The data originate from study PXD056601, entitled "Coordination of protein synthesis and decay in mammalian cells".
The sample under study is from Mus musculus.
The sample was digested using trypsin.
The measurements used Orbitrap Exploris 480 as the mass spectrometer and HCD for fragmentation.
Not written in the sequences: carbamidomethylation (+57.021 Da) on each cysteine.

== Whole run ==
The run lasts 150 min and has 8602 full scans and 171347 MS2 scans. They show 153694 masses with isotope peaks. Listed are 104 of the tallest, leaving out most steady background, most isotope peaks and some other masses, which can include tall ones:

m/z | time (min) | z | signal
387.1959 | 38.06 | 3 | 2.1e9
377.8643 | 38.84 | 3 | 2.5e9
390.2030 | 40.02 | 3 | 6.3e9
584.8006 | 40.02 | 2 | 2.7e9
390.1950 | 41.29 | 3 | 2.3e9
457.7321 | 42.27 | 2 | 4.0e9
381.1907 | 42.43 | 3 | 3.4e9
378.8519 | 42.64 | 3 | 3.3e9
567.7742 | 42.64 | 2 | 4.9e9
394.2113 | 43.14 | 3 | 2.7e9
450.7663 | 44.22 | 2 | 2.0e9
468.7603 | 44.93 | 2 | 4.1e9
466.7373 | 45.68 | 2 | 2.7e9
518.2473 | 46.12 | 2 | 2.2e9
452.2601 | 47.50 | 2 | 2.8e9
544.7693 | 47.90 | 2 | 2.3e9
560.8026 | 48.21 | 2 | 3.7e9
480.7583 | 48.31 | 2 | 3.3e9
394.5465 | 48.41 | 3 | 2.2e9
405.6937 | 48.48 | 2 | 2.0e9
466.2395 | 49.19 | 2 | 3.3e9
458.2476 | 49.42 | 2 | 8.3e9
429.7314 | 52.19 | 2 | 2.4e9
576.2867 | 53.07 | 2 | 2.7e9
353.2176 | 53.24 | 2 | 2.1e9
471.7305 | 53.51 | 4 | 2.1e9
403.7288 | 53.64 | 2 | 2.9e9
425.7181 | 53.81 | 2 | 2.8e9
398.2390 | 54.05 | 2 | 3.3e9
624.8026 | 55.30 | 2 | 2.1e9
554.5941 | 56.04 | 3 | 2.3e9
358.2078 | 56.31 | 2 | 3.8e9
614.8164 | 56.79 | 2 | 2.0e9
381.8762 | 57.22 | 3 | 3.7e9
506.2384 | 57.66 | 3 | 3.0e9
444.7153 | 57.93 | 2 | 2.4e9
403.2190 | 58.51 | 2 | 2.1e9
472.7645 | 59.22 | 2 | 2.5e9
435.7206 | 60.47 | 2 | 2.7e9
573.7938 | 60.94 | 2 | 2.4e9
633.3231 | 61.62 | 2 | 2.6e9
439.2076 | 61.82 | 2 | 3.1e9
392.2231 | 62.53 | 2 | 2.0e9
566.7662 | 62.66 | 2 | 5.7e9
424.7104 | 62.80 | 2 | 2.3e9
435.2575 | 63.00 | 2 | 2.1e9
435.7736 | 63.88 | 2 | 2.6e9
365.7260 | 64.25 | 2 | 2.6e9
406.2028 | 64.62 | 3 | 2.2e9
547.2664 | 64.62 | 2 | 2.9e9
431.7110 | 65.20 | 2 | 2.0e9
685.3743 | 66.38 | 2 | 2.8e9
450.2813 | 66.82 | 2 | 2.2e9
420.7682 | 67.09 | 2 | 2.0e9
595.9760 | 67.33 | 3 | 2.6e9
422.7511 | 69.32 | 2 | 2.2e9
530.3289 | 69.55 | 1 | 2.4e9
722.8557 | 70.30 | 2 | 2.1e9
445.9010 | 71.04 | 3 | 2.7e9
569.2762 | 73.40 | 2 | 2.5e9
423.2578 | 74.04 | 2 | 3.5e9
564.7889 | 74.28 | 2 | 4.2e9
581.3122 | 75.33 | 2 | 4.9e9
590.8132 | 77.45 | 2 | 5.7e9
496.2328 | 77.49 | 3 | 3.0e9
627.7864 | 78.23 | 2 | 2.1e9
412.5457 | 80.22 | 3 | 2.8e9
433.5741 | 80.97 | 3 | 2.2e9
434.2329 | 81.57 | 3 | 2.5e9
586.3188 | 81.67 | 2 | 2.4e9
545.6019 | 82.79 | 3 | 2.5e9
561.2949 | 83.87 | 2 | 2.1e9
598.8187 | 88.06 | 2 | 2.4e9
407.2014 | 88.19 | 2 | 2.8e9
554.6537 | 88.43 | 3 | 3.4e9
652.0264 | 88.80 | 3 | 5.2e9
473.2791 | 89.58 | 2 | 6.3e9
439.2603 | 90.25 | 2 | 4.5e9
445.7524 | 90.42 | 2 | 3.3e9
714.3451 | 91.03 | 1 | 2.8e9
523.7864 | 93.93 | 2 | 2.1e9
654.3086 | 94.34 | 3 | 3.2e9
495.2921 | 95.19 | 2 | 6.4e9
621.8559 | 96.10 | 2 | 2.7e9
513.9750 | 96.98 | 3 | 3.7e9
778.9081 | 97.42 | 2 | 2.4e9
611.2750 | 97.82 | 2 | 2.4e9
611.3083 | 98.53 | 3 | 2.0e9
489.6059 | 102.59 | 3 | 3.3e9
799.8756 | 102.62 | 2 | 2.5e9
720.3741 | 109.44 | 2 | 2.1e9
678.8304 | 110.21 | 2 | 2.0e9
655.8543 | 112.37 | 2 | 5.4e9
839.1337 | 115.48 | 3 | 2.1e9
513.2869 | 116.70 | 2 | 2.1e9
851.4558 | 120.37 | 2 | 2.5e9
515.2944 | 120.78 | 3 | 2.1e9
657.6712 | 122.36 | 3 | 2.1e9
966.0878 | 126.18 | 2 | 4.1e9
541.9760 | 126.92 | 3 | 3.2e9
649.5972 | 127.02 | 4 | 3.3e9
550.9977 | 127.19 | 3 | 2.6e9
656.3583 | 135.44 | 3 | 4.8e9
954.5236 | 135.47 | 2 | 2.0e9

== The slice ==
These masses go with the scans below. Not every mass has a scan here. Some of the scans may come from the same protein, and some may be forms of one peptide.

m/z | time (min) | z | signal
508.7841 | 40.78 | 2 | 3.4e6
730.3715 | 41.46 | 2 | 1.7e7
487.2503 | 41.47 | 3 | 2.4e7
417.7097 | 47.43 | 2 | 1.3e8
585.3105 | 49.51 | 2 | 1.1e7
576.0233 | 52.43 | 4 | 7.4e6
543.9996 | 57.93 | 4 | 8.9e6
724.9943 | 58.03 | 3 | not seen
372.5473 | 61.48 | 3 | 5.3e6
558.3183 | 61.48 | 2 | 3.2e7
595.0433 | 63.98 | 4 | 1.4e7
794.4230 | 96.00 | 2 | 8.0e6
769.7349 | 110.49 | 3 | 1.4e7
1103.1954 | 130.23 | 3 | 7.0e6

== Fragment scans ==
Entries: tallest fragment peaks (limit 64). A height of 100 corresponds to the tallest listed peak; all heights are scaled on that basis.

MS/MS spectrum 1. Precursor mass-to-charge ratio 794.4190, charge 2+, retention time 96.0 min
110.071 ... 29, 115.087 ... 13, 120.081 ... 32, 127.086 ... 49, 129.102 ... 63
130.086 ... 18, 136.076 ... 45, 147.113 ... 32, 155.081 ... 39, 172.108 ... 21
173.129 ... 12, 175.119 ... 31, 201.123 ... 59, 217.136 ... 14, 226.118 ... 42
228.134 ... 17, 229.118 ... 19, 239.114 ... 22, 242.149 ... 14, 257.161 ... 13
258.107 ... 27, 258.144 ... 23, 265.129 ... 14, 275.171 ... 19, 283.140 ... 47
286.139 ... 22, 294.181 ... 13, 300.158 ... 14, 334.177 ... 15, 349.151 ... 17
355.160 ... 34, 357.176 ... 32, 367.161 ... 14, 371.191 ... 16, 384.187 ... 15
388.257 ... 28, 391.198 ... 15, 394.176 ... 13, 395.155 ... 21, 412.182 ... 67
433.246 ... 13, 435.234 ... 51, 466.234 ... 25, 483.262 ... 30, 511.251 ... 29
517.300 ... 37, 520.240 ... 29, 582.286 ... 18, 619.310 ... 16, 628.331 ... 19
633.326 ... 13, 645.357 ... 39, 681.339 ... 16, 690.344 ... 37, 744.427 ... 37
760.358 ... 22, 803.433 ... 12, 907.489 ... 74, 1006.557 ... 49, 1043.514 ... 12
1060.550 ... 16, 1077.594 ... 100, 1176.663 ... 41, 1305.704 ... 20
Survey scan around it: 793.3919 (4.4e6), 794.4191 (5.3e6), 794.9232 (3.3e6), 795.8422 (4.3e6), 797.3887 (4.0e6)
Fragment annotation: 127.09 is a2 | 129.10 is y1-H2O | 130.09 is y1-NH3 | 136.08 is imm Y | 147.11 is y1 | 155.08 is b2 | 201.12 is internal EV-CO | 226.12 is internal PQ | 228.13 is internal VQ | 229.12 is internal EV | 242.15 is internal IQ | 257.16 is y2-H2O | 258.11 is internal QE | 258.14 is y2-NH3 | 265.13 is b3-H2O | 275.17 is y2 | 283.14 is b3 | 300.16 is internal EVA | 334.18 is internal AVY | 355.16 is internal PQE | 357.18 is internal QEV | 371.19 is internal QEI | 384.19 is a4 | 388.26 is y3 | 391.20 is internal YVQ | 394.18 is b4-H2O | 395.16 is b4-NH3 | 412.18 is b4 | 433.25 is internal VAVY | 511.25 is b5 | 517.30 is y4 | 520.24 is internal YVQE | 582.29 is b6 | 628.33 is y5-NH3 | 645.36 is y5 | 744.43 is y6 | 907.49 is y7 | 1006.56 is y8 | 1077.59 is y9 | 1176.66 is y10 | 1305.70 is y11
Best candidate: GPQEVAVYVQEIQK
Confidence: 0.99
Runners-up: none
From: Early endosome antigen 1 (Eea1, Q8BL66)

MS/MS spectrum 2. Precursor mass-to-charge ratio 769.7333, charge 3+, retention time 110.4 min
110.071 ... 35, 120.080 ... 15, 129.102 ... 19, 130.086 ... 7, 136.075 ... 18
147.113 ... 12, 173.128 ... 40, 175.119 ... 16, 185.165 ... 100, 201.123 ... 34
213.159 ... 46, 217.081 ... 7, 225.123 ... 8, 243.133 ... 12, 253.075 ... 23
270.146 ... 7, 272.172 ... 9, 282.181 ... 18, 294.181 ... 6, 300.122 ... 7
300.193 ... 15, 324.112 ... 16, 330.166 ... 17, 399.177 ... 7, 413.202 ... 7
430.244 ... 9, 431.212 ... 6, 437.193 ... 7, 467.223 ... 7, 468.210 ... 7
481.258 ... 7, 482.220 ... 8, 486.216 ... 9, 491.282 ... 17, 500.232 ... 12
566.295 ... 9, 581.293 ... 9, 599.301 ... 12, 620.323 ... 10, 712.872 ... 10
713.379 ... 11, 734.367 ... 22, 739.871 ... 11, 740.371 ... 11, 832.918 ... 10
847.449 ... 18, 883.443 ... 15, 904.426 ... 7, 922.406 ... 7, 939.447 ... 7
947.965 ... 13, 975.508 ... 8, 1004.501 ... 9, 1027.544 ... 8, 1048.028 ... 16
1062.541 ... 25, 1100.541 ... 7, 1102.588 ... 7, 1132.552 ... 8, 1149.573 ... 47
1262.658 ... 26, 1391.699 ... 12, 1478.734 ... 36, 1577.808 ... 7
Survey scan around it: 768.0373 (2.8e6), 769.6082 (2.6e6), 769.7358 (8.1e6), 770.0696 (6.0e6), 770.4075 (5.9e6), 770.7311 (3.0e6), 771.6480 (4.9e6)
Fragment annotation: 129.10 is y1-H2O | 130.09 is y1-NH3 | 147.11 is y1 | 173.13 is internal LS-CO | 185.17 is a2 | 201.12 is internal LS | 213.16 is b2 | 217.08 is internal SE | 225.12 is internal LE-H2O | 243.13 is internal LE | 282.18 is b3-H2O | 300.19 is b3 | 330.17 is internal SLE | 431.21 is internal SLET | 491.28 is y4 | 620.32 is y5 | 734.37 is y6 | 739.87 is y13^2 | 740.37 is y13^2+i | 832.92 is y15^2 | 847.45 is y7 | 883.44 is y16^2 | 939.45 is y17-NH3^2 | 947.97 is y17^2 | 975.51 is y8 | 1004.50 is y18^2 | 1048.03 is y19^2 | 1062.54 is y9 | 1132.55 is y10-NH3 | 1149.57 is y10 | 1262.66 is y11 | 1391.70 is y12 | 1478.73 is y13 | 1577.81 is y14
Best candidate: VLSLETSVSELSSQLNESKEK
Confidence: 0.99
Runners-up: none
From: Early endosome antigen 1 (Eea1, Q8BL66)

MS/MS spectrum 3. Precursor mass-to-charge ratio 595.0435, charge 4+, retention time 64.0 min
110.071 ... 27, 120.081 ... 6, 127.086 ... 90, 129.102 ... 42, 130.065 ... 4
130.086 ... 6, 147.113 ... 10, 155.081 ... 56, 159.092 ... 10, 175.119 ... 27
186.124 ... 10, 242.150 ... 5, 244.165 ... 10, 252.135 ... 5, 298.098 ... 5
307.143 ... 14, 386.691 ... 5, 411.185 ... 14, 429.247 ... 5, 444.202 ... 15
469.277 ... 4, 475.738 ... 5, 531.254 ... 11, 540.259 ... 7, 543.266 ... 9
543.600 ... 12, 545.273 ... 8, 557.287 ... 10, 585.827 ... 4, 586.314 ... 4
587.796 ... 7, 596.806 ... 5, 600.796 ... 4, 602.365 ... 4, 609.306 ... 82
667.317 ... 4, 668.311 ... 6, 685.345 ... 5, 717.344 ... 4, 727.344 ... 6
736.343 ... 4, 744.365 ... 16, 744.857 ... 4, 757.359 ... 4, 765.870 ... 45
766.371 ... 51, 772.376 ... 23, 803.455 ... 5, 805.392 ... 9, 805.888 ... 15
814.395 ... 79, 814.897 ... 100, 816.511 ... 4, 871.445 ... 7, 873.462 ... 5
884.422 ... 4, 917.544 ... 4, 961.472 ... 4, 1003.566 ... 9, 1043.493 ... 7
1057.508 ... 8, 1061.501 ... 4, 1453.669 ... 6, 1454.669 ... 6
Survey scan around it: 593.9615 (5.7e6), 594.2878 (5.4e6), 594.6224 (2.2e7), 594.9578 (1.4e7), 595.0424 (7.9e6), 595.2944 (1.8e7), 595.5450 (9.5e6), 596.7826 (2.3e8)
Fragment annotation: 110.07 is imm H | 129.10 is y1-H2O | 130.09 is y1-NH3 | 147.11 is y1 | 307.14 is y2 | 386.69 is y6^2 | 444.20 is y3 | 531.25 is b9-H2O^2 | 540.26 is b9^2 | 557.29 is y4 | 587.80 is b10-H2O^2 | 596.81 is b10^2 | 685.35 is y5 | 744.86 is b13-H2O^2 | 772.38 is y6 | 871.45 is y7 | 1057.51 is y9 | 1061.50 is b9-H2O
Best candidate: EEKEQHGLQLQGEVSQLHCK
Confidence: 0.99
Runners-up: none
From: Early endosome antigen 1 (Eea1, Q8BL66)

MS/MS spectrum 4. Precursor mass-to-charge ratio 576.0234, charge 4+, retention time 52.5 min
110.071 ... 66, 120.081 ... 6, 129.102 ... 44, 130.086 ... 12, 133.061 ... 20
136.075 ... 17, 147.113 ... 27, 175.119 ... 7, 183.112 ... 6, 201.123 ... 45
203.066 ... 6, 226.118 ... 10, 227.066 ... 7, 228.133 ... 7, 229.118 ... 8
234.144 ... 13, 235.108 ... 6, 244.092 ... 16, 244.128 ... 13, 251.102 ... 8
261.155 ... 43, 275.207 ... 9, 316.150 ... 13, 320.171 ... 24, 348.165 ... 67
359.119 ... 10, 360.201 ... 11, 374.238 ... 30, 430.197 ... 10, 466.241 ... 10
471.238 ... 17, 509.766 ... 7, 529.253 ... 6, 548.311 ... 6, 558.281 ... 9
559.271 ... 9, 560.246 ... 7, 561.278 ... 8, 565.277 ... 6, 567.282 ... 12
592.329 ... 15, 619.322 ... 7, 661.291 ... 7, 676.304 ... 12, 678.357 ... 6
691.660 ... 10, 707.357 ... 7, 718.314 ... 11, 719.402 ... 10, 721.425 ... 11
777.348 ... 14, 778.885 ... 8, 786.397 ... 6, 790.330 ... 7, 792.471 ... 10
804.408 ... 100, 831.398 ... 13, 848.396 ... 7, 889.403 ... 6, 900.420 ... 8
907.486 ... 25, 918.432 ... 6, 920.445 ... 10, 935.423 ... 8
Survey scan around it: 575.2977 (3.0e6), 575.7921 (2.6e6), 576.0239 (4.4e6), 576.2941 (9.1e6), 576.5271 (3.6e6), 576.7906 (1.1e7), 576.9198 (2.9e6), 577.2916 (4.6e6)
Fragment annotation: 110.07 is imm H | 129.10 is y1-H2O | 130.09 is y1-NH3 | 136.08 is imm Y | 147.11 is y1 | 201.12 is a2 | 229.12 is b2 | 316.15 is a3 | 529.25 is y9^2 | 548.31 is y5 | 565.28 is y14^3 | 691.66 is y17^3 | 778.89 is y13^2 | 920.45 is y8
Best candidate: DLDYTHLEEKHNEESASRK
Confidence: 0.90
Runners-up: none
From: Early endosome antigen 1 (Eea1, Q8BL66)
Further peaks fit a co-eluting peptide: ESSATDEAWR [z=2] - 175.12 is y1 | 561.28 is y4 | 676.30 is y5 | 777.35 is y6 | 935.42 is y8

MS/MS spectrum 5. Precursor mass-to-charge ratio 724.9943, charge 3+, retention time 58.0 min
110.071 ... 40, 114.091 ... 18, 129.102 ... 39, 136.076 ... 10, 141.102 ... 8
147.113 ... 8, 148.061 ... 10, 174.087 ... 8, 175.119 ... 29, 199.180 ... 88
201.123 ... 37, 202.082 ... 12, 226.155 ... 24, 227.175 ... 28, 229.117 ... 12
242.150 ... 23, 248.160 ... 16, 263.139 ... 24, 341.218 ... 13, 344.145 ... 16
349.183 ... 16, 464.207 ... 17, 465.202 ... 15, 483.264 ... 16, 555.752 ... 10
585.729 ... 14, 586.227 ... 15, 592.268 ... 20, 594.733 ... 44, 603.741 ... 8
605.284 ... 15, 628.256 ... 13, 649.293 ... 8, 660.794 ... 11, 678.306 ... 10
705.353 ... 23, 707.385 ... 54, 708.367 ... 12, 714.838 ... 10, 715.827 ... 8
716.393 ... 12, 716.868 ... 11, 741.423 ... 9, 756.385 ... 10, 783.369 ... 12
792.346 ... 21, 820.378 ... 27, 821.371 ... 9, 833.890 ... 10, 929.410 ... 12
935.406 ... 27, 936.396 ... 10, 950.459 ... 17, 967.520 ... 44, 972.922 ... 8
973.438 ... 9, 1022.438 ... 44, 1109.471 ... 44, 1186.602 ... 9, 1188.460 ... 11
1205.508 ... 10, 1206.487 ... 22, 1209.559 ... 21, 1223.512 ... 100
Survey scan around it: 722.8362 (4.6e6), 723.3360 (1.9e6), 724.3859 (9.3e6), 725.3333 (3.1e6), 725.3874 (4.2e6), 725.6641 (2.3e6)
Compared with scan 4, the neutral mass is about 128.10 Da lighter. Shared peaks include scan 4's b2. Shifted by that mass, divided by the ion's charge: that scan's y8 to 792.35 (y7 here), y9^2 to 465.20 (y8^2 here), y13^2 to 714.84 (y12^2 here).
Fragment annotation: 110.07 is imm H | 136.08 is imm Y | 175.12 is y1 | 201.12 is a2 | 229.12 is b2 | 344.15 is b3 | 465.20 is y8^2 | 649.29 is y11-H2O^2 | 678.31 is y6 | 714.84 is y12^2 | 783.37 is y13^2 | 792.35 is y7 | 833.89 is y14^2 | 929.41 is y8
Best candidate: DLDYTHLEEKHNEESASR
Confidence: 0.99
Runners-up: none
From: Early endosome antigen 1 (Eea1, Q8BL66)

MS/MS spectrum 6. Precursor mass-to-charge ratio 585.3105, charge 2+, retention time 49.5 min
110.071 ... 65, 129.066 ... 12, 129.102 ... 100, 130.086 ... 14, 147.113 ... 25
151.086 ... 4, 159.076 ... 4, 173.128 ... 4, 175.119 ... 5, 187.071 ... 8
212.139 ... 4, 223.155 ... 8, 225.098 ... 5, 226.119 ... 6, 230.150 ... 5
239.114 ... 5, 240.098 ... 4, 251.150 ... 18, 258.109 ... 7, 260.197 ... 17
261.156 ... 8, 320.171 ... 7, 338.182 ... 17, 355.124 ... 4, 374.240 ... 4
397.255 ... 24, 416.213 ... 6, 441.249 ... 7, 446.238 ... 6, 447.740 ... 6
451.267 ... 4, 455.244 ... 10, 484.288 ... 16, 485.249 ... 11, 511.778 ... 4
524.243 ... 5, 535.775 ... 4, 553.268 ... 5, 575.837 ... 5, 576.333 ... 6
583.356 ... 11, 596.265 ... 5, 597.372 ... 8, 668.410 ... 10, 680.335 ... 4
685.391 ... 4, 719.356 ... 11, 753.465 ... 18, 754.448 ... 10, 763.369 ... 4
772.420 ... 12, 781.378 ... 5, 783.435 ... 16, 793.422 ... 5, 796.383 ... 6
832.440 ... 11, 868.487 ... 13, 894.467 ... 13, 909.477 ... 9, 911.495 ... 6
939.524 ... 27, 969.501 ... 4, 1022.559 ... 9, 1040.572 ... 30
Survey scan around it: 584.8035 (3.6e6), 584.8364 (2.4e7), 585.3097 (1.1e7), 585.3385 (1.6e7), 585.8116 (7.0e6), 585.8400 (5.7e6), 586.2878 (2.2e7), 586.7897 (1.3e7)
Fragment annotation: 110.07 is imm H | 129.10 is y1-H2O | 130.09 is y1-NH3 | 147.11 is y1 | 173.13 is a2 | 261.16 is y2 | 320.17 is b3-H2O | 338.18 is b3 | 374.24 is y3 | 451.27 is b4 | 485.25 is y8^2 | 535.78 is y9^2 | 719.36 is y6 | 796.38 is b7 | 832.44 is y7 | 969.50 is y8
Best candidate: VTHLTEDLNK
Confidence: 0.99
Runners-up: none
From: Early endosome antigen 1 (Eea1, Q8BL66)
Further peaks fit a co-eluting peptide: AGEQDASIHLK [z=2] - 129.07 is b2 | 258.11 is b3 | 260.20 is y2 | 397.26 is y3 | 597.37 is y5 | 668.41 is y6 | 783.44 is y7 | 911.50 is y8

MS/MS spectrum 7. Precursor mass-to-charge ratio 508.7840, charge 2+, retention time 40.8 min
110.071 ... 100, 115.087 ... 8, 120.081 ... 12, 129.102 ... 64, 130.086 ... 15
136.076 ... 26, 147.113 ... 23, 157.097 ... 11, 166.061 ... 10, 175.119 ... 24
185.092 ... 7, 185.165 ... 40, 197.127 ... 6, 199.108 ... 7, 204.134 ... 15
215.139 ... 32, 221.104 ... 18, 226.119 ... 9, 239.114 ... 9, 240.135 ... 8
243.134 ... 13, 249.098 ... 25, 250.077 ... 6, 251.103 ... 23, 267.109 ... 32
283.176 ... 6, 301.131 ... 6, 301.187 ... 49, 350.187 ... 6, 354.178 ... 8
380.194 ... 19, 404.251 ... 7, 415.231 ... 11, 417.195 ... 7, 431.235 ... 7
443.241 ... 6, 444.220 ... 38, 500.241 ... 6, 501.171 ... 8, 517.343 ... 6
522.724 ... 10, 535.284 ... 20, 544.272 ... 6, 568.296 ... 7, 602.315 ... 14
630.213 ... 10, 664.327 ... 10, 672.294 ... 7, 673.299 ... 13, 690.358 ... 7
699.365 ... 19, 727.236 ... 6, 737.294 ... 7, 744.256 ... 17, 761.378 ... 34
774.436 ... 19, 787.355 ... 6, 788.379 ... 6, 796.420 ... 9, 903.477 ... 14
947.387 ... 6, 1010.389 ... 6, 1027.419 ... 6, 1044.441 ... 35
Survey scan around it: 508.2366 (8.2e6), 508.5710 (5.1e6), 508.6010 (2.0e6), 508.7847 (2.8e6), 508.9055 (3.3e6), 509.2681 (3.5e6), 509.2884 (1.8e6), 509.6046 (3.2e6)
Fragment annotation: 129.10 is y1-H2O | 130.09 is y1-NH3 | 147.11 is y1 | 215.14 is a2 | 243.13 is b2 | 404.25 is y3 | 443.24 is y7-H2O^2 | 500.24 is b4 | 774.44 is y6 | 903.48 is y7
Best candidate: LEEQLKEK
Confidence: 0.80
Runners-up: LEQEIKEK (prob. 0.05)
More than one sequence is compatible with the scan.
From: Early endosome antigen 1 (Eea1, Q8BL66), if the peptide is right
Further peaks fit a co-eluting peptide: VIEHPCNEENPGK [z=3] - 204.13 is y2 | 301.19 is y3 | 415.23 is y4 | 544.27 is y5 | 787.36 is y7 | 947.39 is y8 | 1044.44 is y9

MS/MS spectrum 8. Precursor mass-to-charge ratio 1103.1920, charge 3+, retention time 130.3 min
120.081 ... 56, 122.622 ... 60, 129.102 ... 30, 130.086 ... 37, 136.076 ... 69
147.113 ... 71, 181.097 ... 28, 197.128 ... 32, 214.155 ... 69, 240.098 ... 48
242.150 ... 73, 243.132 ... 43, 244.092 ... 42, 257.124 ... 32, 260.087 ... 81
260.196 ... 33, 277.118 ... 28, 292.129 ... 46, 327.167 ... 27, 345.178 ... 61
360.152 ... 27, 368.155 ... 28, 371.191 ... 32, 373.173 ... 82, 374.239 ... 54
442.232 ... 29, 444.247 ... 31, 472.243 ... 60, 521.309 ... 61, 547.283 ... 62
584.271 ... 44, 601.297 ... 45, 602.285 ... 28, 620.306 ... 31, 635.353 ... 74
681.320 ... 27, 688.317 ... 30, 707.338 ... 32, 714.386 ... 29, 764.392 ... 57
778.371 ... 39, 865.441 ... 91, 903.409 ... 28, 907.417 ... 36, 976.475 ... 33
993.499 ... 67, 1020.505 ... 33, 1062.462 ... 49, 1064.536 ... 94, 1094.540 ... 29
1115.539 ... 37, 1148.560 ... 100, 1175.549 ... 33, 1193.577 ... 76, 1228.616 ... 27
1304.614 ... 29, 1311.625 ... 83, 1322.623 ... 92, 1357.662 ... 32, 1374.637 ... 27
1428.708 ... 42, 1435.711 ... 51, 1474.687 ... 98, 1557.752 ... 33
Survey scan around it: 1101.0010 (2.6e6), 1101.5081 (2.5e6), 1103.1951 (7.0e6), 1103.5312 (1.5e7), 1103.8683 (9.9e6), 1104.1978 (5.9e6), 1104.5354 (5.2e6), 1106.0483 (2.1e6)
Fragment annotation: 120.08 is imm F | 129.10 is y1-H2O | 130.09 is y1-NH3 | 147.11 is y1 | 243.13 is internal EL | 244.09 is internal EN | 257.12 is internal QQ | 260.09 is b3 | 260.20 is y2 | 345.18 is a4 | 371.19 is internal ELQ | 373.17 is b4 | 374.24 is y3 | 442.23 is internal AELQ | 444.25 is a5 | 472.24 is b5 | 521.31 is y4 | 635.35 is y5 | 688.32 is b7 | 764.39 is y6 | 865.44 is y7 | 976.48 is y8-NH3 | 993.50 is y8 | 1062.46 is b11 | 1064.54 is y9 | 1175.55 is b12 | 1193.58 is y10 | 1304.61 is y11-H2O | 1322.62 is y11 | 1374.64 is b14 | 1435.71 is y12
Best candidate: SDGLVTDSSAELQALEQQLEEAQTENFNIK
Confidence: 0.99
Runners-up: none
From: Early endosome antigen 1 (Eea1, Q8BL66)
Further peaks fit a co-eluting peptide: QIFETIYYGALEASCELAK [z=2] - 242.15 is b2 | 620.31 is y5 | 707.34 is y6 | 778.37 is y7 | 907.42 is y8 | 1020.51 is y9 | 1115.54 is b9 | 1148.56 is y11 | 1311.63 is y12 | 1428.71 is b12 | 1474.69 is y13

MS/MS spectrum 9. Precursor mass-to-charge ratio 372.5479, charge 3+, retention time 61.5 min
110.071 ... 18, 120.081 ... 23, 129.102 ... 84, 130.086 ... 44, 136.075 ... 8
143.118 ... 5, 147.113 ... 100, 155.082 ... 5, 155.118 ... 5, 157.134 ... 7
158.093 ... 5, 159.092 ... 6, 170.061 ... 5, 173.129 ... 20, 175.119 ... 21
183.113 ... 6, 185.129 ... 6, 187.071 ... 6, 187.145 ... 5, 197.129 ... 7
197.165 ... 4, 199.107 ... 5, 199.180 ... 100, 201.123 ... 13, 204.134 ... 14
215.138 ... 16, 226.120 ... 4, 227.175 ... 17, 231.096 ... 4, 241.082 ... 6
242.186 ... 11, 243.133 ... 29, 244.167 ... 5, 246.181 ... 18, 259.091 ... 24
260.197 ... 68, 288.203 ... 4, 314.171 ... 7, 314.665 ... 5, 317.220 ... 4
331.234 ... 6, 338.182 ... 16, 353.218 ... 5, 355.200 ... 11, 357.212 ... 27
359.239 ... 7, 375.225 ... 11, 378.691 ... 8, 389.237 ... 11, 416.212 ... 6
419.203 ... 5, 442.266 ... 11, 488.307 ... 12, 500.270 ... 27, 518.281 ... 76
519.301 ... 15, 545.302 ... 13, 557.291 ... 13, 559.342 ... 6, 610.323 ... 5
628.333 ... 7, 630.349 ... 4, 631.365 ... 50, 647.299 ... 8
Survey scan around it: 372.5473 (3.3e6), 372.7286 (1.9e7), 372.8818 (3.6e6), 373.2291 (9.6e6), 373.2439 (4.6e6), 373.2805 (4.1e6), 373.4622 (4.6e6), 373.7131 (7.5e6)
Fragment annotation: 129.10 is y1-H2O | 130.09 is y1-NH3 | 147.11 is y1 | 242.19 is b2 | 246.18 is y2 | 314.17 is internal LEA | 314.67 is b6^2 | 353.22 is b3-H2O | 357.21 is y3-H2O | 375.23 is y3 | 442.27 is b4 | 488.31 is y4 | 557.29 is b5 | 559.34 is y5 | 610.32 is b6-H2O | 628.33 is b6
Best candidate: KLEADALEVK
Confidence: 0.99
Runners-up: none
From: Early endosome antigen 1 (Eea1, Q8BL66)

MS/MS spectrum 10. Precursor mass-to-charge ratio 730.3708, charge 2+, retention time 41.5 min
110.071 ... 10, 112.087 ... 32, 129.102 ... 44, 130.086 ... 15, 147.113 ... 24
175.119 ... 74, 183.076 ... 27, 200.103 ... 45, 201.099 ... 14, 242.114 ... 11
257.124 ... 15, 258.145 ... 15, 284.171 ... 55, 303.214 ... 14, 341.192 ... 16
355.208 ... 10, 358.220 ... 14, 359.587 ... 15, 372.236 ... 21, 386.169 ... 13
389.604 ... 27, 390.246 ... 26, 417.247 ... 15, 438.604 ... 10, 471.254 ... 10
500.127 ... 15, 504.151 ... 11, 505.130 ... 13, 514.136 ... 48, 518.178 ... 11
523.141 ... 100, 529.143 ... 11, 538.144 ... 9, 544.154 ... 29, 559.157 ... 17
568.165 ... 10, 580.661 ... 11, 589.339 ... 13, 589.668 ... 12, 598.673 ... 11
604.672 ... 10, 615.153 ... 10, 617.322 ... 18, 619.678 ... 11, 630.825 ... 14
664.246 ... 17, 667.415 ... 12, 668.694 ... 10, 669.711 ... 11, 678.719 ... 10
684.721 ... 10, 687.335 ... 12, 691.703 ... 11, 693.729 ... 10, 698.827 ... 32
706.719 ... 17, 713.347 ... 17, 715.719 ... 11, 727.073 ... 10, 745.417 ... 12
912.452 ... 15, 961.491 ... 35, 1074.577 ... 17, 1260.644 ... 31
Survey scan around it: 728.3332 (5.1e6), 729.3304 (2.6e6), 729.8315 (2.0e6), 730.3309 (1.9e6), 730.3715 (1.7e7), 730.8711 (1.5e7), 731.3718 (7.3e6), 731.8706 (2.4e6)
Fragment annotation: 129.10 is y1-H2O | 130.09 is y1-NH3 | 147.11 is y1 | 183.08 is b2-NH3 | 200.10 is b2 | 257.12 is b3 | 258.15 is y2-NH3 | 386.17 is b4 | 417.25 is y4 | 617.32 is y6 | 630.83 is y12^2 | 745.42 is y7 | 961.49 is y9 | 1074.58 is y10 | 1260.64 is y12
Best candidate: AQGELSEKAEAAQK
Confidence: 0.99
Runners-up: none
From: Early endosome antigen 1 (Eea1, Q8BL66)

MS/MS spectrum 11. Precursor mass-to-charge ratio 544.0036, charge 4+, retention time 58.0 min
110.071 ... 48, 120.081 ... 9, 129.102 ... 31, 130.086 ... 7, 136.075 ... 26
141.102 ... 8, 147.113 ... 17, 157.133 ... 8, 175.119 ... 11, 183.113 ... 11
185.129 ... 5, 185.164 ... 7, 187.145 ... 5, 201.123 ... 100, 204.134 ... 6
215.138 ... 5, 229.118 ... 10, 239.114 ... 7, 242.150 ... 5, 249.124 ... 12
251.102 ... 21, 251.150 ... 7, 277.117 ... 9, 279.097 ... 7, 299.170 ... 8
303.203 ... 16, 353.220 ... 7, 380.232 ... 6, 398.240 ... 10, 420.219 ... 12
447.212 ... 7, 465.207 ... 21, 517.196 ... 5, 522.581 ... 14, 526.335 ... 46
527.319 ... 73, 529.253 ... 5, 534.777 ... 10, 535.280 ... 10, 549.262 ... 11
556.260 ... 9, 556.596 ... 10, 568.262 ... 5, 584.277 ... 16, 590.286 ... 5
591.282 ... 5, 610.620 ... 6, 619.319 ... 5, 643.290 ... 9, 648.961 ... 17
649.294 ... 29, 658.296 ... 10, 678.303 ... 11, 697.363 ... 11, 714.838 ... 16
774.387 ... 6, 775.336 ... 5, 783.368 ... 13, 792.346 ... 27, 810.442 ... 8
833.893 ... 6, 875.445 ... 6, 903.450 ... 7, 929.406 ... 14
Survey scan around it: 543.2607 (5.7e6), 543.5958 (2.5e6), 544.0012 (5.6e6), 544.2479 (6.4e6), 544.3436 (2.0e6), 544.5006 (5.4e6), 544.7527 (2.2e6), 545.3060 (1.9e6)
The same neutral mass as scan 5, at another charge and at about the same time. Recurring here: that scan's y1, y6, y7, y8, y8^2, y12^2, y13^2 and y14^2.
Fragment annotation: 110.07 is imm H | 136.08 is imm Y | 175.12 is y1 | 201.12 is a2 | 229.12 is b2 | 239.11 is internal TH | 251.10 is internal DY-CO | 251.15 is internal HL | 279.10 is internal DY | 420.22 is y4 | 465.21 is y8^2 | 522.58 is y13^3 | 529.25 is y9^2 | 549.26 is y5 | 556.26 is y14^3 | 556.60 is y14^3+i | 610.62 is y15^3 | 648.96 is y16^3 | 649.29 is y11-H2O^2 | 658.30 is y11^2 | 678.30 is y6 | 714.84 is y12^2 | 783.37 is y13^2 | 792.35 is y7 | 833.89 is y14^2 | 929.41 is y8
Best candidate: DLDYTHLEEKHNEESASR
Confidence: 0.90
Runners-up: none
From: Early endosome antigen 1 (Eea1, Q8BL66)

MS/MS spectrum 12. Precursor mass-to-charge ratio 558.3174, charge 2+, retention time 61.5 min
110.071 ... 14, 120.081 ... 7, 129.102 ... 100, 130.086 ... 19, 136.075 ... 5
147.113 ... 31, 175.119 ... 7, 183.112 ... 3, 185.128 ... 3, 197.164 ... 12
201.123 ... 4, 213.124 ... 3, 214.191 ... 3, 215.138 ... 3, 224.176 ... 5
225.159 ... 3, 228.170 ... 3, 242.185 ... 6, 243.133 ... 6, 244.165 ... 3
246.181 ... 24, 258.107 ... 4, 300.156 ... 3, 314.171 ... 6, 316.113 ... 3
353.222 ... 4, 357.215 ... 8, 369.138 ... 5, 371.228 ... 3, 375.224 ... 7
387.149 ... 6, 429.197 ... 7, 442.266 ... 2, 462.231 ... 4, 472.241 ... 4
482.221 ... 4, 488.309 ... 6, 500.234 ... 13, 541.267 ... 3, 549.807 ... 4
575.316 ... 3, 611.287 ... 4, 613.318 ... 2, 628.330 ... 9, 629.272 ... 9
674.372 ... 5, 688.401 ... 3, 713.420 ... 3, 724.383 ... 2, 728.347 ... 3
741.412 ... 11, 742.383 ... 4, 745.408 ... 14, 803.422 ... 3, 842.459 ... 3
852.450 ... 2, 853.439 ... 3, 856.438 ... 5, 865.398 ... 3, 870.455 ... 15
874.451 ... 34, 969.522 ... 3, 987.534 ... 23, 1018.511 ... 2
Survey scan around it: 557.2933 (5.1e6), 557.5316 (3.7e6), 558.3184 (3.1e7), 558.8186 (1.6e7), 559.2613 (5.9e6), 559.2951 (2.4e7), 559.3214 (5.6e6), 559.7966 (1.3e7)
The same neutral mass as scan 9, at another charge and at about the same time. Recurring here: scan 9's b2, b4, b6, y1, y2, y3 and y4.
Fragment annotation: 129.10 is y1-H2O | 130.09 is y1-NH3 | 147.11 is y1 | 185.13 is internal AL | 214.19 is a2 | 215.14 is internal LE-CO | 224.18 is b2-H2O | 225.16 is b2-NH3 | 228.17 is y2-H2O | 242.19 is b2 | 243.13 is internal LE | 246.18 is y2 | 258.11 is internal ADA | 300.16 is internal DAL | 314.17 is internal LEA | 316.11 is internal EAD | 353.22 is b3-H2O | 357.22 is y3-H2O | 371.23 is b3 | 375.22 is y3 | 387.15 is internal EADA | 429.20 is internal LEAD | 442.27 is b4 | 488.31 is y4 | 549.81 is precursor-NH3^2 | 628.33 is b6 | 674.37 is y6 | 713.42 is a7 | 724.38 is b7-NH3 | 741.41 is b7 | 745.41 is y7 | 842.46 is a8 | 852.45 is b8-H2O | 856.44 is y8-H2O | 870.46 is b8 | 874.45 is y8 | 969.52 is b9 | 987.53 is y9
Best candidate: KLEADALEVK
Confidence: 0.99
Runners-up: none
From: Early endosome antigen 1 (Eea1, Q8BL66)

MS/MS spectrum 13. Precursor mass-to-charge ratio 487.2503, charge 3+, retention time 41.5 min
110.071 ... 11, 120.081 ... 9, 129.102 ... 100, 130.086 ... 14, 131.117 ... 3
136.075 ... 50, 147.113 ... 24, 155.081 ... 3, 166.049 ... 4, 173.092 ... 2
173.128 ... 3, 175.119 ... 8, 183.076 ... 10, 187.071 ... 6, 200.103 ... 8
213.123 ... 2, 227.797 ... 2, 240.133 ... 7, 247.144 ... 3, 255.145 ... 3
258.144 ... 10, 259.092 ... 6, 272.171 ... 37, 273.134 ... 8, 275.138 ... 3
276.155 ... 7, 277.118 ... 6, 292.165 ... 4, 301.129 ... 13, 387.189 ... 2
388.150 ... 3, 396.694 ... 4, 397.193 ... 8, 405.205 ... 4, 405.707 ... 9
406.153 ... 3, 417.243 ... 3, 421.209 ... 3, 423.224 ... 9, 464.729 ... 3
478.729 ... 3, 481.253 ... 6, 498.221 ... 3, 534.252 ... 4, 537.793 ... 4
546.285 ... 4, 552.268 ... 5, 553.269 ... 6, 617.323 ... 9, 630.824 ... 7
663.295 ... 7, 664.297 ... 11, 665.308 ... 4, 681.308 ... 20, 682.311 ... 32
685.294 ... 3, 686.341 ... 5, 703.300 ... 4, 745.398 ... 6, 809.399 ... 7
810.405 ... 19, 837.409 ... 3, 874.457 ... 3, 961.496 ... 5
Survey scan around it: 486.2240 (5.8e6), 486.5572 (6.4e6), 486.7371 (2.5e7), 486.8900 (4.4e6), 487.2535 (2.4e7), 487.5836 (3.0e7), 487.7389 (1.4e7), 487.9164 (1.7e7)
The same neutral mass as scan 10, at another charge and at about the same time. Recurring here: that scan's b2, y1, y4, y6, y9 and y12^2.
Fragment annotation: 129.10 is y1-H2O | 130.09 is y1-NH3 | 147.11 is y1 | 183.08 is b2-NH3 | 200.10 is b2 | 258.14 is y2-NH3 | 417.24 is y4 | 481.25 is y9^2 | 537.79 is y10^2 | 546.29 is y5 | 617.32 is y6 | 630.82 is y12^2 | 686.34 is y13-NH3^2 | 874.46 is y8 | 961.50 is y9
Best candidate: AQGELSEKAEAAQK
Confidence: 0.99
Runners-up: none
From: Early endosome antigen 1 (Eea1, Q8BL66)

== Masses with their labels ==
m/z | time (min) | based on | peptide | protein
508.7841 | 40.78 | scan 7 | LEEQLKEK (uncertain) | Eea1, if the peptide is right
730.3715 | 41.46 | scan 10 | AQGELSEKAEAAQK | Eea1
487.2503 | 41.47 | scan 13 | AQGELSEKAEAAQK | Eea1
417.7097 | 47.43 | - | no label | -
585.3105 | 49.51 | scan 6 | VTHLTEDLNK | Eea1
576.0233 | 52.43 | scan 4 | DLDYTHLEEKHNEESASRK | Eea1
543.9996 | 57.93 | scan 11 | DLDYTHLEEKHNEESASR | Eea1
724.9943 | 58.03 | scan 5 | DLDYTHLEEKHNEESASR | Eea1
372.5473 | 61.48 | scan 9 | KLEADALEVK | Eea1
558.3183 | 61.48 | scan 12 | KLEADALEVK | Eea1
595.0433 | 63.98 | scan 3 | EEKEQHGLQLQGEVSQLHCK | Eea1
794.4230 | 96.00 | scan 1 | GPQEVAVYVQEIQK | Eea1
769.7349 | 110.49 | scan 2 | VLSLETSVSELSSQLNESKEK | Eea1
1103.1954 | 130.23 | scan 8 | SDGLVTDSSAELQALEQQLEEAQTENFNIK | Eea1

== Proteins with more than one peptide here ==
- Scans 1, 2, 3, 4, 5, 6, 8, 9, 10, 11, 12 and 13: 9 peptides of Early endosome antigen 1 (Eea1, Q8BL66). These scans cover residues 126-155, 193-202, 279-292, 315-333, 363-376, 403-422, 616-636 and 734-743 of its 1411 residues. Scan 7 may belong here too.